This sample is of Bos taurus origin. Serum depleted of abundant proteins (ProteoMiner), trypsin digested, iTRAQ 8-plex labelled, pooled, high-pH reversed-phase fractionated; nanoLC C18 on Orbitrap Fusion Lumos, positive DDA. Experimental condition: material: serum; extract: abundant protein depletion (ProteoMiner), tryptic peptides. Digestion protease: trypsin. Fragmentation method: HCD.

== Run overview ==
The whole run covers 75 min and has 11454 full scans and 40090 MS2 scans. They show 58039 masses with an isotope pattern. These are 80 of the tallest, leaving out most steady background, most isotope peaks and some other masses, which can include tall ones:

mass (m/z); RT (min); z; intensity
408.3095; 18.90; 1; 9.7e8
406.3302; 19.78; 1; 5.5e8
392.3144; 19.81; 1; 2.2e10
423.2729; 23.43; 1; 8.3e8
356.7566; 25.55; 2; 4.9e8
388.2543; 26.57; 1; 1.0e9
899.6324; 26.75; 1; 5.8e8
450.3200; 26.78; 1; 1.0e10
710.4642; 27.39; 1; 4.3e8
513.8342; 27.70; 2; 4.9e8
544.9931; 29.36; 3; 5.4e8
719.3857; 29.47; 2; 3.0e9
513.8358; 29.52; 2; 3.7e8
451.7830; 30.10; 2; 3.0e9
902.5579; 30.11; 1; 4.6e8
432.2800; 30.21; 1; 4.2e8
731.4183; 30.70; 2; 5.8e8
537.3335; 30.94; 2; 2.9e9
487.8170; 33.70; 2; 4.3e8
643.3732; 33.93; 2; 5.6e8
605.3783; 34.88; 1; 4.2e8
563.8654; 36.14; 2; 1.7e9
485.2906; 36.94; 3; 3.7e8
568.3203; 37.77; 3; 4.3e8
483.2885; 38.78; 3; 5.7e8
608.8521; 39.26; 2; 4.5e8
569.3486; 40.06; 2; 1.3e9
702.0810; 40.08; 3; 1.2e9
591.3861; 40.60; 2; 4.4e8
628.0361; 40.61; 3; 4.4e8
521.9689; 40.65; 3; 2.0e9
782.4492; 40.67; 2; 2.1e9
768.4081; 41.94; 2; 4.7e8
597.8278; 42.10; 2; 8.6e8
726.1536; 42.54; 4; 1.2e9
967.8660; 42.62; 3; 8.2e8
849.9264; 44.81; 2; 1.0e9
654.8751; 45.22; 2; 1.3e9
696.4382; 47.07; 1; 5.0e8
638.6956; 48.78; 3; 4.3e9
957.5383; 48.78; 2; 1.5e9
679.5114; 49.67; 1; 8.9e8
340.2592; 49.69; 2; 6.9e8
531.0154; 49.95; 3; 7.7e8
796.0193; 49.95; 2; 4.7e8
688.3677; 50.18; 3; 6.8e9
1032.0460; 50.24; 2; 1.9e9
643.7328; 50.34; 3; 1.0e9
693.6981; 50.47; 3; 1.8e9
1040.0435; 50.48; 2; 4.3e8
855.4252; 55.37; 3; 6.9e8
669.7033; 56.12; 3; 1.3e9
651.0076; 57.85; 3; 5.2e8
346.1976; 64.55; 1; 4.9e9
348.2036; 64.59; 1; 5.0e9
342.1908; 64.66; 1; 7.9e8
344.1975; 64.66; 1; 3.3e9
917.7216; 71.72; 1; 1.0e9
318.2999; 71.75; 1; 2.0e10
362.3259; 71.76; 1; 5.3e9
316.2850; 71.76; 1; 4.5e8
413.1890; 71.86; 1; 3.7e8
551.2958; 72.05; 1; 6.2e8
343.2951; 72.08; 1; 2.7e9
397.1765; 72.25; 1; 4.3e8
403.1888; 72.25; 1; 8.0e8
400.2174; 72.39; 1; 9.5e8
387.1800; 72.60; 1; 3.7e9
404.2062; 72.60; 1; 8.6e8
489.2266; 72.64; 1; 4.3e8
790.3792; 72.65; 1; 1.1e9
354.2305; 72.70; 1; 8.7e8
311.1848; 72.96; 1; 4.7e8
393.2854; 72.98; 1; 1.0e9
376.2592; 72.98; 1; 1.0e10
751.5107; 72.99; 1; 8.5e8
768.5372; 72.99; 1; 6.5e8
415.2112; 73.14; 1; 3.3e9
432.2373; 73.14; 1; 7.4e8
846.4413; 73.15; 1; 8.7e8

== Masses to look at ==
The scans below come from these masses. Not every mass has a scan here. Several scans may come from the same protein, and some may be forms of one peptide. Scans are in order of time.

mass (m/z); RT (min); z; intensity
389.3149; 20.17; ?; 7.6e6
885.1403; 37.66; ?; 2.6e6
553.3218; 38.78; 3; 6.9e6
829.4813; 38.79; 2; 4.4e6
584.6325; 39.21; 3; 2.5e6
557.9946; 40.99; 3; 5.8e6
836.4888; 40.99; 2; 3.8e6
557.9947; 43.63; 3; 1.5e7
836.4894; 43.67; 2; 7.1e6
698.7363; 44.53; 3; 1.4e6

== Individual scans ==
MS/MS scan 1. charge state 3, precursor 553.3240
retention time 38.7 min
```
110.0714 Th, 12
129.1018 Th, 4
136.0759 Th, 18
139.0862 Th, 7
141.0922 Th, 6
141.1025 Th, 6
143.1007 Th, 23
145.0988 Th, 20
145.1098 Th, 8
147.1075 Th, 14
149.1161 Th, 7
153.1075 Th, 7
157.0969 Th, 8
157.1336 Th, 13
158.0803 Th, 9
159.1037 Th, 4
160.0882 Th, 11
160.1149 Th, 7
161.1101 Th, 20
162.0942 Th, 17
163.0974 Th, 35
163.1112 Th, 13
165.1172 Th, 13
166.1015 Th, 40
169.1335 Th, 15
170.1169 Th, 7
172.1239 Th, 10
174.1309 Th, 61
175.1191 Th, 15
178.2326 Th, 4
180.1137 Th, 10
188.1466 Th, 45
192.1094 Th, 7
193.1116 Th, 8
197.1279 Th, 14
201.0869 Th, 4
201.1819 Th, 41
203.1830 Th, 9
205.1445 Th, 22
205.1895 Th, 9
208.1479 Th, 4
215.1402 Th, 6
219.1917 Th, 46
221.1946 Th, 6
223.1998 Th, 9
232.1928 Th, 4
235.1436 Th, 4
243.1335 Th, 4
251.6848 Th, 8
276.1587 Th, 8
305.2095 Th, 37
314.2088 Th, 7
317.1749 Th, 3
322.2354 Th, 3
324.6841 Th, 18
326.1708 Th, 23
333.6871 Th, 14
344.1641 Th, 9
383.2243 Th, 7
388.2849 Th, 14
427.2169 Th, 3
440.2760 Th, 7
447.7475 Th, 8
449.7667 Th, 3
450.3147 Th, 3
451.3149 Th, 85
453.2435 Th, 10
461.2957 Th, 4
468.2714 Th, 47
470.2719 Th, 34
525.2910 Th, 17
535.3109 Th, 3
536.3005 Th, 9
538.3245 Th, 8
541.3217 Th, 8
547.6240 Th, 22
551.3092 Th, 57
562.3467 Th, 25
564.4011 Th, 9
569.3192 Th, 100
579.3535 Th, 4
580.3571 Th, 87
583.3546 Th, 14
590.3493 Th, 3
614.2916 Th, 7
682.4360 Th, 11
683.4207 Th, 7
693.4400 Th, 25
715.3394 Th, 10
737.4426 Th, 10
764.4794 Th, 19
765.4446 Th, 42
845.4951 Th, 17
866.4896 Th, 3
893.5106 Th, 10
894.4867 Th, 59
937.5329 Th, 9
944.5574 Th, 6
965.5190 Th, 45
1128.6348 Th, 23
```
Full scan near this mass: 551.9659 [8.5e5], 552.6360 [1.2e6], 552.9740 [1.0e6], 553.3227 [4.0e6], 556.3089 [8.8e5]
Call: [+304.2054]-YTPVEAIEK[+304.2054] (99%)
Annotation:
- y1, 451.3149
- y2, 580.3571
- y3, 693.4400
- y4, 764.4794
- y5, 893.5106
- b1, 468.2714
- b2, 569.3192
- b4, 765.4446
- b5, 894.4867
- b6, 965.5190
- y2-H2O, 562.3467
- b2-H2O, 551.3092
- a1, 440.2760
- a2, 541.3217
- a4, 737.4426
- a5, 866.4896
- internal PVE, 326.1708
- internal TPVE, 427.2169
- imm(Y), 136.0759
- cleaved tag, 305.2095

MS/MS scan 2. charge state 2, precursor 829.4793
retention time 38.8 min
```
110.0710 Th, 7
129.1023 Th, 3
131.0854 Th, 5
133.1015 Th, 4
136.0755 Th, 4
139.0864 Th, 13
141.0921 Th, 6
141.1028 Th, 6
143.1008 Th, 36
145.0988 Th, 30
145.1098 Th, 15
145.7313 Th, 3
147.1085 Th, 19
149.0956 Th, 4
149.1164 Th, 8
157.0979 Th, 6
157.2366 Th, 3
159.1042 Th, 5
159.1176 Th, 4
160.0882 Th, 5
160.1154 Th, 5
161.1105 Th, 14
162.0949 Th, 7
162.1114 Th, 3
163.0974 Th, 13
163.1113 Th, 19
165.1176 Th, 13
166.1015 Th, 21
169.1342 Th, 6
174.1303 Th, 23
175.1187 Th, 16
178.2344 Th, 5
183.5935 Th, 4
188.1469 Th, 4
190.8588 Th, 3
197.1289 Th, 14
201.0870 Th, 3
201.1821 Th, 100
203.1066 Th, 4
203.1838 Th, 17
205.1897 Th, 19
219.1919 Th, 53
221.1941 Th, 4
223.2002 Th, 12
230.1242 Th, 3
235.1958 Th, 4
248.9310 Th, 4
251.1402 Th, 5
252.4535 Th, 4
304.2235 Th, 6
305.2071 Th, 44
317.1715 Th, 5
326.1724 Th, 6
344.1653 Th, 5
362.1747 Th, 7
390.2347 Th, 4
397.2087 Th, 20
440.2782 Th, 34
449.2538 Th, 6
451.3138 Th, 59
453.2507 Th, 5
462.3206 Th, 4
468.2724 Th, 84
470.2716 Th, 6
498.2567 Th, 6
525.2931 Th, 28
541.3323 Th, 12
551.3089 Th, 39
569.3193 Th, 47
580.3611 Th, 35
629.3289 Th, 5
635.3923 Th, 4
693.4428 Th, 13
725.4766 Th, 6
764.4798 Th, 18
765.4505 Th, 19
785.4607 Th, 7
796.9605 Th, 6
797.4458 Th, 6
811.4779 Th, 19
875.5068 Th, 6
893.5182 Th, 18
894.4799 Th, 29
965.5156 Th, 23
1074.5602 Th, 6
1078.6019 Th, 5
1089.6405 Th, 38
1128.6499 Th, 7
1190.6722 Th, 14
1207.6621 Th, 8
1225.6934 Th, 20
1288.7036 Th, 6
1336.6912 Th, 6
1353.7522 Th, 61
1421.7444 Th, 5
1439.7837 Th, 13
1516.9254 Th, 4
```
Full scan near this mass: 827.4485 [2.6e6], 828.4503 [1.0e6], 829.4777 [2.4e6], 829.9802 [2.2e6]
The same neutral mass as scan 1, in a different charge state and at about the same time. Recurring here: scan 1's b4, b5, b6, y1, y2, y3, y4 and y5.
Call: [+304.2054]-YTPVEAIEK[+304.2054] (99%)
Annotation:
- y1, 451.3138
- y2, 580.3611
- y3, 693.4428
- y4, 764.4798
- y5, 893.5182
- y7, 1089.6405
- y8, 1190.6722
- b1, 468.2724
- b2, 569.3193
- b4, 765.4505
- b5, 894.4799
- b6, 965.5156
- b7, 1078.6019
- b8, 1207.6621
- y5-H2O, 875.5068
- b2-H2O, 551.3089
- a1, 440.2782
- a2, 541.3323
- internal PVEA, 397.2087
- imm(Y), 136.0755

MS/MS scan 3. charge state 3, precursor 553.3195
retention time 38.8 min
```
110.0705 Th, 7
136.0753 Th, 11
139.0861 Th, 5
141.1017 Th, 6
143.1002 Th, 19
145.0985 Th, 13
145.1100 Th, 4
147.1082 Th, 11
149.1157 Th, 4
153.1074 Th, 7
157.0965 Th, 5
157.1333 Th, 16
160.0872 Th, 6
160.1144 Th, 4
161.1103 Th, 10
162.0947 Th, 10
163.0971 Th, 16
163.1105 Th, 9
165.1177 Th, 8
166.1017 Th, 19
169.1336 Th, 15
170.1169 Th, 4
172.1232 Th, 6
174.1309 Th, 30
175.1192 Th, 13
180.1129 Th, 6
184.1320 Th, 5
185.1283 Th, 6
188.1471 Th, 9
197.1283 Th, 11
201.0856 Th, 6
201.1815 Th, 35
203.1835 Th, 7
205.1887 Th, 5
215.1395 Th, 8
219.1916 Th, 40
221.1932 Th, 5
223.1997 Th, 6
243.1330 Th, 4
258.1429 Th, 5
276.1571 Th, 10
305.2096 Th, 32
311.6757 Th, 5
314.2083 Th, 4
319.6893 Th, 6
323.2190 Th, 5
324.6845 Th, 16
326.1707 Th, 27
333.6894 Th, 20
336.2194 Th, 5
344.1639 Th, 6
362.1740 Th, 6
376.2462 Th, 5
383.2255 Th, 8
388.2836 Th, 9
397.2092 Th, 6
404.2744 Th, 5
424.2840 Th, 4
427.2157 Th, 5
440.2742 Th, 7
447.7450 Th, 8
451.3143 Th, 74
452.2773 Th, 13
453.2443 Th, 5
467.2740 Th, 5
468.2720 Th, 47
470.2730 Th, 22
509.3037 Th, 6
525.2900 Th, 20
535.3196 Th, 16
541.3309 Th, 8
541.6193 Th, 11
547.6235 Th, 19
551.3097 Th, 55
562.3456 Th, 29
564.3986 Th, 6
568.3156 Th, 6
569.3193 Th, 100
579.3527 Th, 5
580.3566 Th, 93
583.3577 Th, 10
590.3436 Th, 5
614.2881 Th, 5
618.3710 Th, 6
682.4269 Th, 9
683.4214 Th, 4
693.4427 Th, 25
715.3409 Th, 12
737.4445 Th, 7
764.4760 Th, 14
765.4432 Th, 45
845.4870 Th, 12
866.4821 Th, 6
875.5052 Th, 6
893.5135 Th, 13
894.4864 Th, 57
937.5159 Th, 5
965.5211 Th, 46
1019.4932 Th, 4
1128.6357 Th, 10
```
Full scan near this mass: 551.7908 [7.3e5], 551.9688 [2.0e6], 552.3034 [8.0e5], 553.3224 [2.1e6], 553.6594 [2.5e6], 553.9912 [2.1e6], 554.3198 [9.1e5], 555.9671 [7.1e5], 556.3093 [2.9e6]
The same neutral mass as scan 2, at another charge and at about the same time. The peaks in common include that scan's b4, b5, b6, y1, y2, y3, y4 and y5.
Call: [+304.2054]-YTPVEAIEK[+304.2054] (90%)
Annotation:
- y1, 451.3143
- y2, 580.3566
- y3, 693.4427
- y4, 764.4760
- y5, 893.5135
- b1, 468.2720
- b2, 569.3193
- b4, 765.4432
- b5, 894.4864
- b6, 965.5211
- y2-H2O, 562.3456
- y5-H2O, 875.5052
- b2-H2O, 551.3097
- a1, 440.2742
- a2, 541.3309
- a4, 737.4445
- a5, 866.4821
- internal AI-CO, 157.1333
- internal PV-CO, 169.1336
- internal AI, 185.1283
- internal PV, 197.1283
- internal EA, 201.0856
- internal IE-CO, 215.1395
- internal IE, 243.1330
- internal PVE, 326.1707
- internal TPVE, 427.2157
- imm(Y), 136.0753
- cleaved tag, 305.2096

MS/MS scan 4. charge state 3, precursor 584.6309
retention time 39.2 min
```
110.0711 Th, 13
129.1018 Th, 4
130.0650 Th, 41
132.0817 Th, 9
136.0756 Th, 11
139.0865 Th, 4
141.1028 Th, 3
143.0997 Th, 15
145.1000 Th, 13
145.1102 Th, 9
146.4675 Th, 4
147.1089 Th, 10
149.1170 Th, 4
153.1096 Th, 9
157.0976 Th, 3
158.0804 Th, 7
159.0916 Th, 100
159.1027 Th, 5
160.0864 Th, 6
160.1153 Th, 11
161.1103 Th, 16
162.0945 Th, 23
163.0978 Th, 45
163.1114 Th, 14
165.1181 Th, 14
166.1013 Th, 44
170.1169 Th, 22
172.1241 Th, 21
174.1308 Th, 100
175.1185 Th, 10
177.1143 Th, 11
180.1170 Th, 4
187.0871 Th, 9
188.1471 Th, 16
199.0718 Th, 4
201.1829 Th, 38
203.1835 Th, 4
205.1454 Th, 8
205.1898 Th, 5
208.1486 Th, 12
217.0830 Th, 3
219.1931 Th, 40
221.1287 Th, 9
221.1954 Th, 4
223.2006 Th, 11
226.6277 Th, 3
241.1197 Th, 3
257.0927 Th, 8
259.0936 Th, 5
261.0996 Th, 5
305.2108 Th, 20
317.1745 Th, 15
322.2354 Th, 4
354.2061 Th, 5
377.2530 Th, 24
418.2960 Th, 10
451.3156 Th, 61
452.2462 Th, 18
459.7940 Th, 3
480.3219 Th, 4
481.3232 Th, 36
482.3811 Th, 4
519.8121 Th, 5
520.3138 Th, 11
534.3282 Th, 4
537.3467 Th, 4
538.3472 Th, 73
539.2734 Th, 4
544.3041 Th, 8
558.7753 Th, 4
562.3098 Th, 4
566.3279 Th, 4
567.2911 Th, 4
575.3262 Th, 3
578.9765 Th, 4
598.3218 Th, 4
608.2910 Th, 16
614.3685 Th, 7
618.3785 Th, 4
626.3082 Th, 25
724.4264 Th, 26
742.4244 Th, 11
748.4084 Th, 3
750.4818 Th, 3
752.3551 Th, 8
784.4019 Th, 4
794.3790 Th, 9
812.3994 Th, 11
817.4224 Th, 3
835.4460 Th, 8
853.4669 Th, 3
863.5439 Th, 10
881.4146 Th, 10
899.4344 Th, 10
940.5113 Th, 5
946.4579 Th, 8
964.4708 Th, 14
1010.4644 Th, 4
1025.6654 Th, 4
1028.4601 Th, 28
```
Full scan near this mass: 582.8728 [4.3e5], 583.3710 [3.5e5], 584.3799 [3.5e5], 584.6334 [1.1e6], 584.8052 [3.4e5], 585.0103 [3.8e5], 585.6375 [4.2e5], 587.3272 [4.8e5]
Call: [+304.2054]-M[+15.9949]SSWSEWSK[+304.2054] (99%)
Annotation:
- y1, 451.3156
- y2, 538.3472
- y3, 724.4264
- y4, 853.4669
- b1, 452.2462
- b2, 539.2734
- b3, 626.3082
- b6, 1028.4601
- y3-NH3^2, 354.2061
- b3-CH4SO, 562.3098
- b4-H2O, 794.3790
- b5-H2O, 881.4146
- imm(W), 159.0916
- cleaved tag, 305.2108

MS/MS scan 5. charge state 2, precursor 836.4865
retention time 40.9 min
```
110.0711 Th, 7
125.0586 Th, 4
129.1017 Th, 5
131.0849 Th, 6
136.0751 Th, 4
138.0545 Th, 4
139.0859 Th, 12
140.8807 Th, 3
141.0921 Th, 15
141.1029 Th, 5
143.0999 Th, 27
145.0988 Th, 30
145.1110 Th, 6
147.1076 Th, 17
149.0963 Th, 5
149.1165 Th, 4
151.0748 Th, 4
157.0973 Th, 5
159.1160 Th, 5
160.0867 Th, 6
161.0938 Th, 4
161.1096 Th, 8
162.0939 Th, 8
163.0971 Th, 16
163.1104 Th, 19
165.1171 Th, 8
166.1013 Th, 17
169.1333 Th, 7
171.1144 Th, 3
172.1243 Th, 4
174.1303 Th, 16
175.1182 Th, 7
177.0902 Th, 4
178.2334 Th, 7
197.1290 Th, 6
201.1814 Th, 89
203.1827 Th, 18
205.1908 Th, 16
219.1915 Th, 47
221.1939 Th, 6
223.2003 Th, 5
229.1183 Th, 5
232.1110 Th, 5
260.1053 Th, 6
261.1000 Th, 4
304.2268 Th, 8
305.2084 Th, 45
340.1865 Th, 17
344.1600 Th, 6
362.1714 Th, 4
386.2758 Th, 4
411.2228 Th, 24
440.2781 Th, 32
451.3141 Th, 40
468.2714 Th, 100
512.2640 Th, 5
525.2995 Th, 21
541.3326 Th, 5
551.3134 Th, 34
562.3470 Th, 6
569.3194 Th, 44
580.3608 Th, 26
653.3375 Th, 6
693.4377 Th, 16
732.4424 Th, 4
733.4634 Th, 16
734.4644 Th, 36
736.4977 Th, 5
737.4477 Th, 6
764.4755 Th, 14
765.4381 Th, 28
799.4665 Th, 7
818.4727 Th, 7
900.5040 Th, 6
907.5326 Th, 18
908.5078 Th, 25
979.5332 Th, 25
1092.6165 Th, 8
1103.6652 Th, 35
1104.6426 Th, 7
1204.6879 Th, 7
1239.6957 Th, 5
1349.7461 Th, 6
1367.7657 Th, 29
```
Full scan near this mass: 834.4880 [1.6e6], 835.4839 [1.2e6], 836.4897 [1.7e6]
Compared with scan 1, the neutral mass is about 14.01 Da heavier. Shared peaks include that scan's b1, b2, b4, y1, y2, y3 and y4. Moved by the same mass: that scan's b6 to 979.5332, y5 to 907.5326.
Call: [+304.2054]-YTPVE[+14.0157]AIEK[+304.2054] (90%)
Annotation:
- y1, 451.3141
- y2, 580.3608
- y3, 693.4377
- y4, 764.4755
- y5, 907.5326
- y8, 1204.6879
- b1, 468.2714
- b2, 569.3194
- b4, 765.4381
- b6, 979.5332
- b7, 1092.6165
- y2-H2O, 562.3470
- b2-H2O, 551.3134
- a1, 440.2781
- a4, 737.4477
- internal PVE[+14.0157], 340.1865
- internal PVE[+14.0157]A, 411.2228
- imm(Y), 136.0751
- cleaved tag, 305.2084

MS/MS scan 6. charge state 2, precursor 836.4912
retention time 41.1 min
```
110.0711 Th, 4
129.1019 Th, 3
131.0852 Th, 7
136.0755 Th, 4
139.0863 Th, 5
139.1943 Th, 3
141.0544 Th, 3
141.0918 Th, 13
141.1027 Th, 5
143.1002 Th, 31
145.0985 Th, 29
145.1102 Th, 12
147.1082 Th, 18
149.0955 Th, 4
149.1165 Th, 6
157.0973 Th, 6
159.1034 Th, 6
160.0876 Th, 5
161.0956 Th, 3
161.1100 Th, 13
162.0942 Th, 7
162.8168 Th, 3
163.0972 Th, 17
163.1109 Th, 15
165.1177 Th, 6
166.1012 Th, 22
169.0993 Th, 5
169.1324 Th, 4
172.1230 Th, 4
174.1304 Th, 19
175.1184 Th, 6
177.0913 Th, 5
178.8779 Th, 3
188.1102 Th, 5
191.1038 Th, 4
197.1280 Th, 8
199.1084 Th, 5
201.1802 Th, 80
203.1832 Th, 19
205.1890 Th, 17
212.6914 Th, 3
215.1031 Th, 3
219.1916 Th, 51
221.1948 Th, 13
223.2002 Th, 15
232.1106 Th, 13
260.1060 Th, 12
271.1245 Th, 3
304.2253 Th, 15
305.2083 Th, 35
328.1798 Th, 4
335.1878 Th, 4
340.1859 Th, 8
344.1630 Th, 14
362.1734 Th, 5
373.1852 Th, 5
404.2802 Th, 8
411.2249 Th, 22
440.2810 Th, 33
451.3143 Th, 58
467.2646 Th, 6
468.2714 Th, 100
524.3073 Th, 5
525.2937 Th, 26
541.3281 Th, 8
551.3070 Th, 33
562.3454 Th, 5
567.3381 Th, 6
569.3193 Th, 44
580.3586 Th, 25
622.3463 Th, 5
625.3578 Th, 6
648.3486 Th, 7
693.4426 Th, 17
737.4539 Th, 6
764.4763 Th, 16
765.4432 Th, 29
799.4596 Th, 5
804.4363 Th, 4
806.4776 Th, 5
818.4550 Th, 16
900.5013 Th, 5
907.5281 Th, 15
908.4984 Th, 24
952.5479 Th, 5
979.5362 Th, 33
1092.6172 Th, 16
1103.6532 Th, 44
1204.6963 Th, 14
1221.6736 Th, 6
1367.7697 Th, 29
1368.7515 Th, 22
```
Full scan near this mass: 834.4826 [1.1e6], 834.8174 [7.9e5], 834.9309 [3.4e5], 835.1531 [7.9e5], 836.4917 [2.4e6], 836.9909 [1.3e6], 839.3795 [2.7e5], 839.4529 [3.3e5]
Same precursor as scan 5 and at about the same time. The peaks in common include that scan's b6, b7, y1, y2, y3, y4, y5 and y8.
Call: [+304.2054]-YTPVE[+14.0157]AIEK[+304.2054] (90%)
Annotation:
- y1, 451.3143
- y2, 580.3586
- y3, 693.4426
- y4, 764.4763
- y5, 907.5281
- y7, 1103.6532
- y8, 1204.6963
- b1, 468.2714
- b2, 569.3193
- b4, 765.4432
- b5, 908.4984
- b6, 979.5362
- b7, 1092.6172
- b8, 1221.6736
- y2-H2O, 562.3454
- b2-H2O, 551.3070
- a1, 440.2810
- a2, 541.3281
- internal PVE[+14.0157], 340.1859
- internal PVE[+14.0157]AI, 524.3073
- imm(Y), 136.0755
- cleaved tag, 305.2083

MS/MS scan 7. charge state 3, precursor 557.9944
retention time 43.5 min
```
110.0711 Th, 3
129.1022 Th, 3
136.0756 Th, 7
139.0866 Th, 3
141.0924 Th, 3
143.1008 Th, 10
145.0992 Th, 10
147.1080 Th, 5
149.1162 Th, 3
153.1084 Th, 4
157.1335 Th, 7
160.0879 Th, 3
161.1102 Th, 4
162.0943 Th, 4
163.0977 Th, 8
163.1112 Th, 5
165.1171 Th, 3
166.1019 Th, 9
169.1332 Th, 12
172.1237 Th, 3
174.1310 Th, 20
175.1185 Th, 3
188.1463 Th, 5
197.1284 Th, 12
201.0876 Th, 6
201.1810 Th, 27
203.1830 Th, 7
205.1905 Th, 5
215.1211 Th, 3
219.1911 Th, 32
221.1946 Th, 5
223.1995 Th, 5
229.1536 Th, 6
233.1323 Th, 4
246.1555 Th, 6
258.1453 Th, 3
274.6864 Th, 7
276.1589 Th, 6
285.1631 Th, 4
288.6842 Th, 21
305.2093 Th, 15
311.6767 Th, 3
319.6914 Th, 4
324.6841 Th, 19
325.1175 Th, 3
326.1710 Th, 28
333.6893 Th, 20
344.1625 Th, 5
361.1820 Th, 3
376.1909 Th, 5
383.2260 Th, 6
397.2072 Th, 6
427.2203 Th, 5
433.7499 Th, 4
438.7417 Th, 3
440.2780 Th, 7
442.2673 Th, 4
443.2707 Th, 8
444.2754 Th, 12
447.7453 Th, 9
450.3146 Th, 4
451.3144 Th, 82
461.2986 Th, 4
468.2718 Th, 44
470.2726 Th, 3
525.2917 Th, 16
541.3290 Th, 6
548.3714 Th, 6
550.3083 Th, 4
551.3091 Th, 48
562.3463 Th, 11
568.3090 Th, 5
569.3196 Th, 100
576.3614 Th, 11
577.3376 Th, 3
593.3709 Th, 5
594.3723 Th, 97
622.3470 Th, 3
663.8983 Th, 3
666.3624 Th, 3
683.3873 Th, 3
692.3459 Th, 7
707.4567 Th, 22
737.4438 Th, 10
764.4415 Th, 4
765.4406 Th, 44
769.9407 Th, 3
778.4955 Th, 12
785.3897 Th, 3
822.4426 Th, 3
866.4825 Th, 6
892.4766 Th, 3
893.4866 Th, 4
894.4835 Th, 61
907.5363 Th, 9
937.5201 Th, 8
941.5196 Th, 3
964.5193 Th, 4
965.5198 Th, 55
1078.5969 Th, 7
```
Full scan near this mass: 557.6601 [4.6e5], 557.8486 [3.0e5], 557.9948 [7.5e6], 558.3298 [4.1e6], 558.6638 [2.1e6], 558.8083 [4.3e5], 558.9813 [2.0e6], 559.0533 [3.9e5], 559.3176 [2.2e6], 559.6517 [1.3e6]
Same neutral mass as scan 5, in a different charge state, but 3 min later. A modification may sit on another residue here, which would move the fragments between the two sites. Recurring here: scan 5's b1, b2, b4, y1 and y5.
Call: [+304.2054]-YTPVEAIE[+14.0157]K[+304.2054] (90%)
Annotation:
- y1, 451.3144
- y2, 594.3723
- y3, 707.4567
- y4, 778.4955
- y5, 907.5363
- b1, 468.2718
- b2, 569.3196
- b4, 765.4406
- b5, 894.4835
- b6, 965.5198
- b7, 1078.5969
- y2-H2O, 576.3614
- y2-H2O^2, 288.6842
- b2-H2O, 551.3091
- a1, 440.2780
- a2, 541.3290
- a4, 737.4438
- a5, 866.4825
- a6, 937.5201
- internal PV-CO, 169.1332
- internal PV, 197.1284
- internal EA, 201.0876
- internal PVE, 326.1710
- internal PVEA, 397.2072
- imm(Y), 136.0756
- cleaved tag, 305.2093

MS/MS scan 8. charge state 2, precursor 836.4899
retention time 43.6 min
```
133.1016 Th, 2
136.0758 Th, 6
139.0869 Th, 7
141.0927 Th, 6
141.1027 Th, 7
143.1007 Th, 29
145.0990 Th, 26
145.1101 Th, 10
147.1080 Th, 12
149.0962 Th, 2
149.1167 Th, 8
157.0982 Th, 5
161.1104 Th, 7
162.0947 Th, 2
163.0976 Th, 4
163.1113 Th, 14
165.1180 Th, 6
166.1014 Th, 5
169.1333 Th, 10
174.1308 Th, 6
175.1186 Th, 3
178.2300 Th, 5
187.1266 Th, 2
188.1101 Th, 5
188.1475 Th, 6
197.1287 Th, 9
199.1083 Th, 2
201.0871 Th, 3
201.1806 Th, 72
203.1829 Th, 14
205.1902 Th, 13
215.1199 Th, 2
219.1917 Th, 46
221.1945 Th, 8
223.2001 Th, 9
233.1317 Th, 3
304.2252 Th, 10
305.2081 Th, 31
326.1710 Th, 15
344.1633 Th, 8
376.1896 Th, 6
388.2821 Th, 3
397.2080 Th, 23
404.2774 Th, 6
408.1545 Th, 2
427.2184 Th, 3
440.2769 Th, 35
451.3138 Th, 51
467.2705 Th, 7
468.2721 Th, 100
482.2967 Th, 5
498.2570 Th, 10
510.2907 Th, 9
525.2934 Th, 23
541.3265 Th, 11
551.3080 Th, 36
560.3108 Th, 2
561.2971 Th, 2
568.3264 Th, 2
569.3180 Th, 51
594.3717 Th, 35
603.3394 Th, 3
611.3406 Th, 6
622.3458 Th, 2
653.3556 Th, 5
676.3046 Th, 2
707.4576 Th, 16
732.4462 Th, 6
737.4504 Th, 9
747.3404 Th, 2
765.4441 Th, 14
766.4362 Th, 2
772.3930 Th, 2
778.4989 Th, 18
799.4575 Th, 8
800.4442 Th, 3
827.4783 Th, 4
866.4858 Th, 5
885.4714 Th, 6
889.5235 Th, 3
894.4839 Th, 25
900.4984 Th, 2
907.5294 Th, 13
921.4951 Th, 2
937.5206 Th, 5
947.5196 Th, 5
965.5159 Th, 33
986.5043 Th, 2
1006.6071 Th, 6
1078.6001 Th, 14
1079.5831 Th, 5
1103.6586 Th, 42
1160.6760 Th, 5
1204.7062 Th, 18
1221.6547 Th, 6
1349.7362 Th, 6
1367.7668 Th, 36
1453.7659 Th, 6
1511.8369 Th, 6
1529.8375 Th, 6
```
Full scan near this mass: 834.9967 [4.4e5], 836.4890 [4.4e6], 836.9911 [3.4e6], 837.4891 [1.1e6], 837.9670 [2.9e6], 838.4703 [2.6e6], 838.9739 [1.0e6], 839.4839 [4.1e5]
The same precursor as scan 6, but 2 min later. A modification may sit on another residue here, which would move the fragments between the two sites. Recurring here: scan 6's b1, b2, b4, b8, y1, y5, y7 and y8.
Call: [+304.2054]-YTPVEAIE[+14.0157]K[+304.2054] (90%)
Annotation:
- y1, 451.3138
- y2, 594.3717
- y3, 707.4576
- y4, 778.4989
- y5, 907.5294
- y6, 1006.6071
- y7, 1103.6586
- y8, 1204.7062
- b1, 468.2721
- b2, 569.3180
- b4, 765.4441
- b5, 894.4839
- b6, 965.5159
- b7, 1078.6001
- b8, 1221.6547
- y5-H2O, 889.5235
- b2-H2O, 551.3080
- b6-H2O, 947.5196
- a1, 440.2769
- a2, 541.3265
- a5, 866.4858
- a6, 937.5206
- prec-H2O^2, 827.4783
- internal PV-CO, 169.1333
- internal PV, 197.1287
- internal TP, 199.1083
- internal EA, 201.0871
- internal PVE, 326.1710
- internal PVEA, 397.2080
- internal TPVE, 427.2184
- internal PVEAI, 510.2907
- imm(Y), 136.0758
- cleaved tag, 305.2081

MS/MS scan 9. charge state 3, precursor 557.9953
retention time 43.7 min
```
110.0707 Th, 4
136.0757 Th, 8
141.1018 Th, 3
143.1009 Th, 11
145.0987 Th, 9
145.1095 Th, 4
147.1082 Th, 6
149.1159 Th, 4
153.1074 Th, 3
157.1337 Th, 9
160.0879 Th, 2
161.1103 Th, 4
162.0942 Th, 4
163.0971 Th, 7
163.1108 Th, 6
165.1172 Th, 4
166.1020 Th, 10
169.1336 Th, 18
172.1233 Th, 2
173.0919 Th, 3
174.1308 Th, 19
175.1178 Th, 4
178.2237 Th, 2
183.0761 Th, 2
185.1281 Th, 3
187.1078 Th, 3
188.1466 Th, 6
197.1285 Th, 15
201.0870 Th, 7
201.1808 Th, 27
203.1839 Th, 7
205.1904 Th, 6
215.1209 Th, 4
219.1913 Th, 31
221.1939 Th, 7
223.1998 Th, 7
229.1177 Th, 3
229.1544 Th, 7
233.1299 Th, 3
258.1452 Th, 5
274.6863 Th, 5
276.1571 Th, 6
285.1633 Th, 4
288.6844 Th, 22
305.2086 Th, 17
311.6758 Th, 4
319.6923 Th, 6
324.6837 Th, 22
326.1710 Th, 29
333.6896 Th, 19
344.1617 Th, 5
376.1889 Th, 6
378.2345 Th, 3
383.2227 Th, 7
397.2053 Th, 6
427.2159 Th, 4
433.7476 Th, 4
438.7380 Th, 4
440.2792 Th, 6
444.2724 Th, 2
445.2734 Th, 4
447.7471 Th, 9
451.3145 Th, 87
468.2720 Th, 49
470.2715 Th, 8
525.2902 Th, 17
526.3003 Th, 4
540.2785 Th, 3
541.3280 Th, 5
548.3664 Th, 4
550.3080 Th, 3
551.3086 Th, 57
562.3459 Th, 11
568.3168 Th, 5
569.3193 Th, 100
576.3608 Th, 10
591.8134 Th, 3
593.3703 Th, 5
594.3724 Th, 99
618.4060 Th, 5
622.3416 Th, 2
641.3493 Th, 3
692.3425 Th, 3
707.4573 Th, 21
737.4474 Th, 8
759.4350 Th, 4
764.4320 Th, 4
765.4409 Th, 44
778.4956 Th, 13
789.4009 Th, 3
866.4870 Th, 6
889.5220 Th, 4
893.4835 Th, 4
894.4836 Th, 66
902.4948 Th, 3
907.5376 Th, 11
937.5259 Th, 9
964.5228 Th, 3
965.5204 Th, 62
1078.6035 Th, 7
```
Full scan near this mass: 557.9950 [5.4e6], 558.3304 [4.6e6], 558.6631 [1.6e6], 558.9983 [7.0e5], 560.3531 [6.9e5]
Same neutral mass as scan 8, in a different charge state and at about the same time. The peaks in common include scan 8's b5, b6, b7, y1, y2, y3, y4 and y5.
Call: [+304.2054]-YTPVEAIE[+14.0157]K[+304.2054] (90%)
Annotation:
- y1, 451.3145
- y2, 594.3724
- y3, 707.4573
- y4, 778.4956
- y5, 907.5376
- b1, 468.2720
- b2, 569.3193
- b4, 765.4409
- b5, 894.4836
- b6, 965.5204
- b7, 1078.6035
- y2-H2O, 576.3608
- y2-H2O^2, 288.6844
- y5-H2O, 889.5220
- b2-H2O, 551.3086
- a1, 440.2792
- a2, 541.3280
- a4, 737.4474
- a5, 866.4870
- a6, 937.5259
- internal AI-CO, 157.1337
- internal PV-CO, 169.1336
- internal EA-CO, 173.0919
- internal EA-H2O, 183.0761
- internal AI, 185.1281
- internal PV, 197.1285
- internal EA, 201.0870
- internal VE, 229.1177
- internal PVE, 326.1710
- internal PVEA, 397.2053
- internal TPVE, 427.2159
- imm(Y), 136.0757
- cleaved tag, 305.2086

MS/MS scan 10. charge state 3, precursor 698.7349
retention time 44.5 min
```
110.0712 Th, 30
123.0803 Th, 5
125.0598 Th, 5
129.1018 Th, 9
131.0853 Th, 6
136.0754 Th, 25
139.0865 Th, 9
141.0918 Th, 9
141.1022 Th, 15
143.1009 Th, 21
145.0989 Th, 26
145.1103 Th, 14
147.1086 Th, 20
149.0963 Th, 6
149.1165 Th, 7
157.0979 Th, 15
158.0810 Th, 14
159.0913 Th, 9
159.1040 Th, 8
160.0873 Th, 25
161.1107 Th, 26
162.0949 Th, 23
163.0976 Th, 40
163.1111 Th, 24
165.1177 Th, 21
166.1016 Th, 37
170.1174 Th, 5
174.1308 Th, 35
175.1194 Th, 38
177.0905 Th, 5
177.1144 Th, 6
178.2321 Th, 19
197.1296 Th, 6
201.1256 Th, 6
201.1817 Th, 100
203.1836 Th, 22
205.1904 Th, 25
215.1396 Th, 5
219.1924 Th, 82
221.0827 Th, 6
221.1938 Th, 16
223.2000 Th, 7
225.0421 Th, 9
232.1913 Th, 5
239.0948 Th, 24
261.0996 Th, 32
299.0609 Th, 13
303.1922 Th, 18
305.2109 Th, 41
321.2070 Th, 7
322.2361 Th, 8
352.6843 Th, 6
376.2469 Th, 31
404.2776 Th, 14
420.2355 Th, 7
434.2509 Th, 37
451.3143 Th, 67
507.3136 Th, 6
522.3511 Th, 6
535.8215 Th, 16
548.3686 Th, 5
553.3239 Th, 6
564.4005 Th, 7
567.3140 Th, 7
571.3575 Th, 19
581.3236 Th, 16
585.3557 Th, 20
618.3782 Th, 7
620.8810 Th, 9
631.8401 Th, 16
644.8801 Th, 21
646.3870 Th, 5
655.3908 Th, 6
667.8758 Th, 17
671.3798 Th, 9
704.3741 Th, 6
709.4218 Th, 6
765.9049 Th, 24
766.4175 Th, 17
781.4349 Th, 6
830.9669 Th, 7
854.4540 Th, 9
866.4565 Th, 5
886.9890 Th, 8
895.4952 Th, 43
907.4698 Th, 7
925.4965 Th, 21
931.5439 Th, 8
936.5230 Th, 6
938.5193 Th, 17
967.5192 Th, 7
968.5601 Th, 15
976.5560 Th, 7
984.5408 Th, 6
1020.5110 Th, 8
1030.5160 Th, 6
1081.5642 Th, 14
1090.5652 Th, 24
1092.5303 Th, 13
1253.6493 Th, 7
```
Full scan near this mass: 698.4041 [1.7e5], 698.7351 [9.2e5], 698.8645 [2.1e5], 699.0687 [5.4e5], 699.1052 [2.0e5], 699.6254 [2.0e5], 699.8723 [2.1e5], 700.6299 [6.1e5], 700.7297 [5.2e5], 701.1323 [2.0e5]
Call: [+304.2054]-EFK[+304.2054]GVAC[+58.0055]EIK[+304.2054] (90%)
Annotation:
- y1, 451.3143
- y2, 564.4005
- y4, 854.4540
- y5, 925.4965
- y7, 1081.5642
- y9^2, 830.9669
- b1, 434.2509
- b2, 581.3236
- b3^2, 507.3136
- b4^2, 535.8215
- b5^2, 585.3557
- b6^2, 620.8810
- b8^2, 765.9049
- y5-H2O, 907.4698
- a2, 553.3239
- cleaved tag, 305.2109

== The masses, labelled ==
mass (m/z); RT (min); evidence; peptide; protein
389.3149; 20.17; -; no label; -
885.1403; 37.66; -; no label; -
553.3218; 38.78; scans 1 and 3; [+304.2054]-YTPVEAIEK[+304.2054]; C9
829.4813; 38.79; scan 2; [+304.2054]-YTPVEAIEK[+304.2054]; C9
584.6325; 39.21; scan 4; [+304.2054]-M[+15.9949]SSWSEWSK[+304.2054]; C9
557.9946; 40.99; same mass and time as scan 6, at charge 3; [+304.2054]-YTPVE[+14.0157]AIEK[+304.2054]; C9
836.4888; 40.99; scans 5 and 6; [+304.2054]-YTPVE[+14.0157]AIEK[+304.2054]; C9
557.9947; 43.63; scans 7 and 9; [+304.2054]-YTPVEAIE[+14.0157]K[+304.2054]; C9
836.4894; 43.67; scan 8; [+304.2054]-YTPVEAIE[+14.0157]K[+304.2054]; C9
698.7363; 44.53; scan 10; [+304.2054]-EFK[+304.2054]GVAC[+58.0055]EIK[+304.2054]; C9

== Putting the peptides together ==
- Scans 1, 2, 3, 4, 5, 6, 7, 8, 9 and 10: 3 peptides of Complement component C9 (C9, Q3MHN2, Bos taurus). These scans cover residues 43-51, 241-249 and 538-547 of its 548 residues.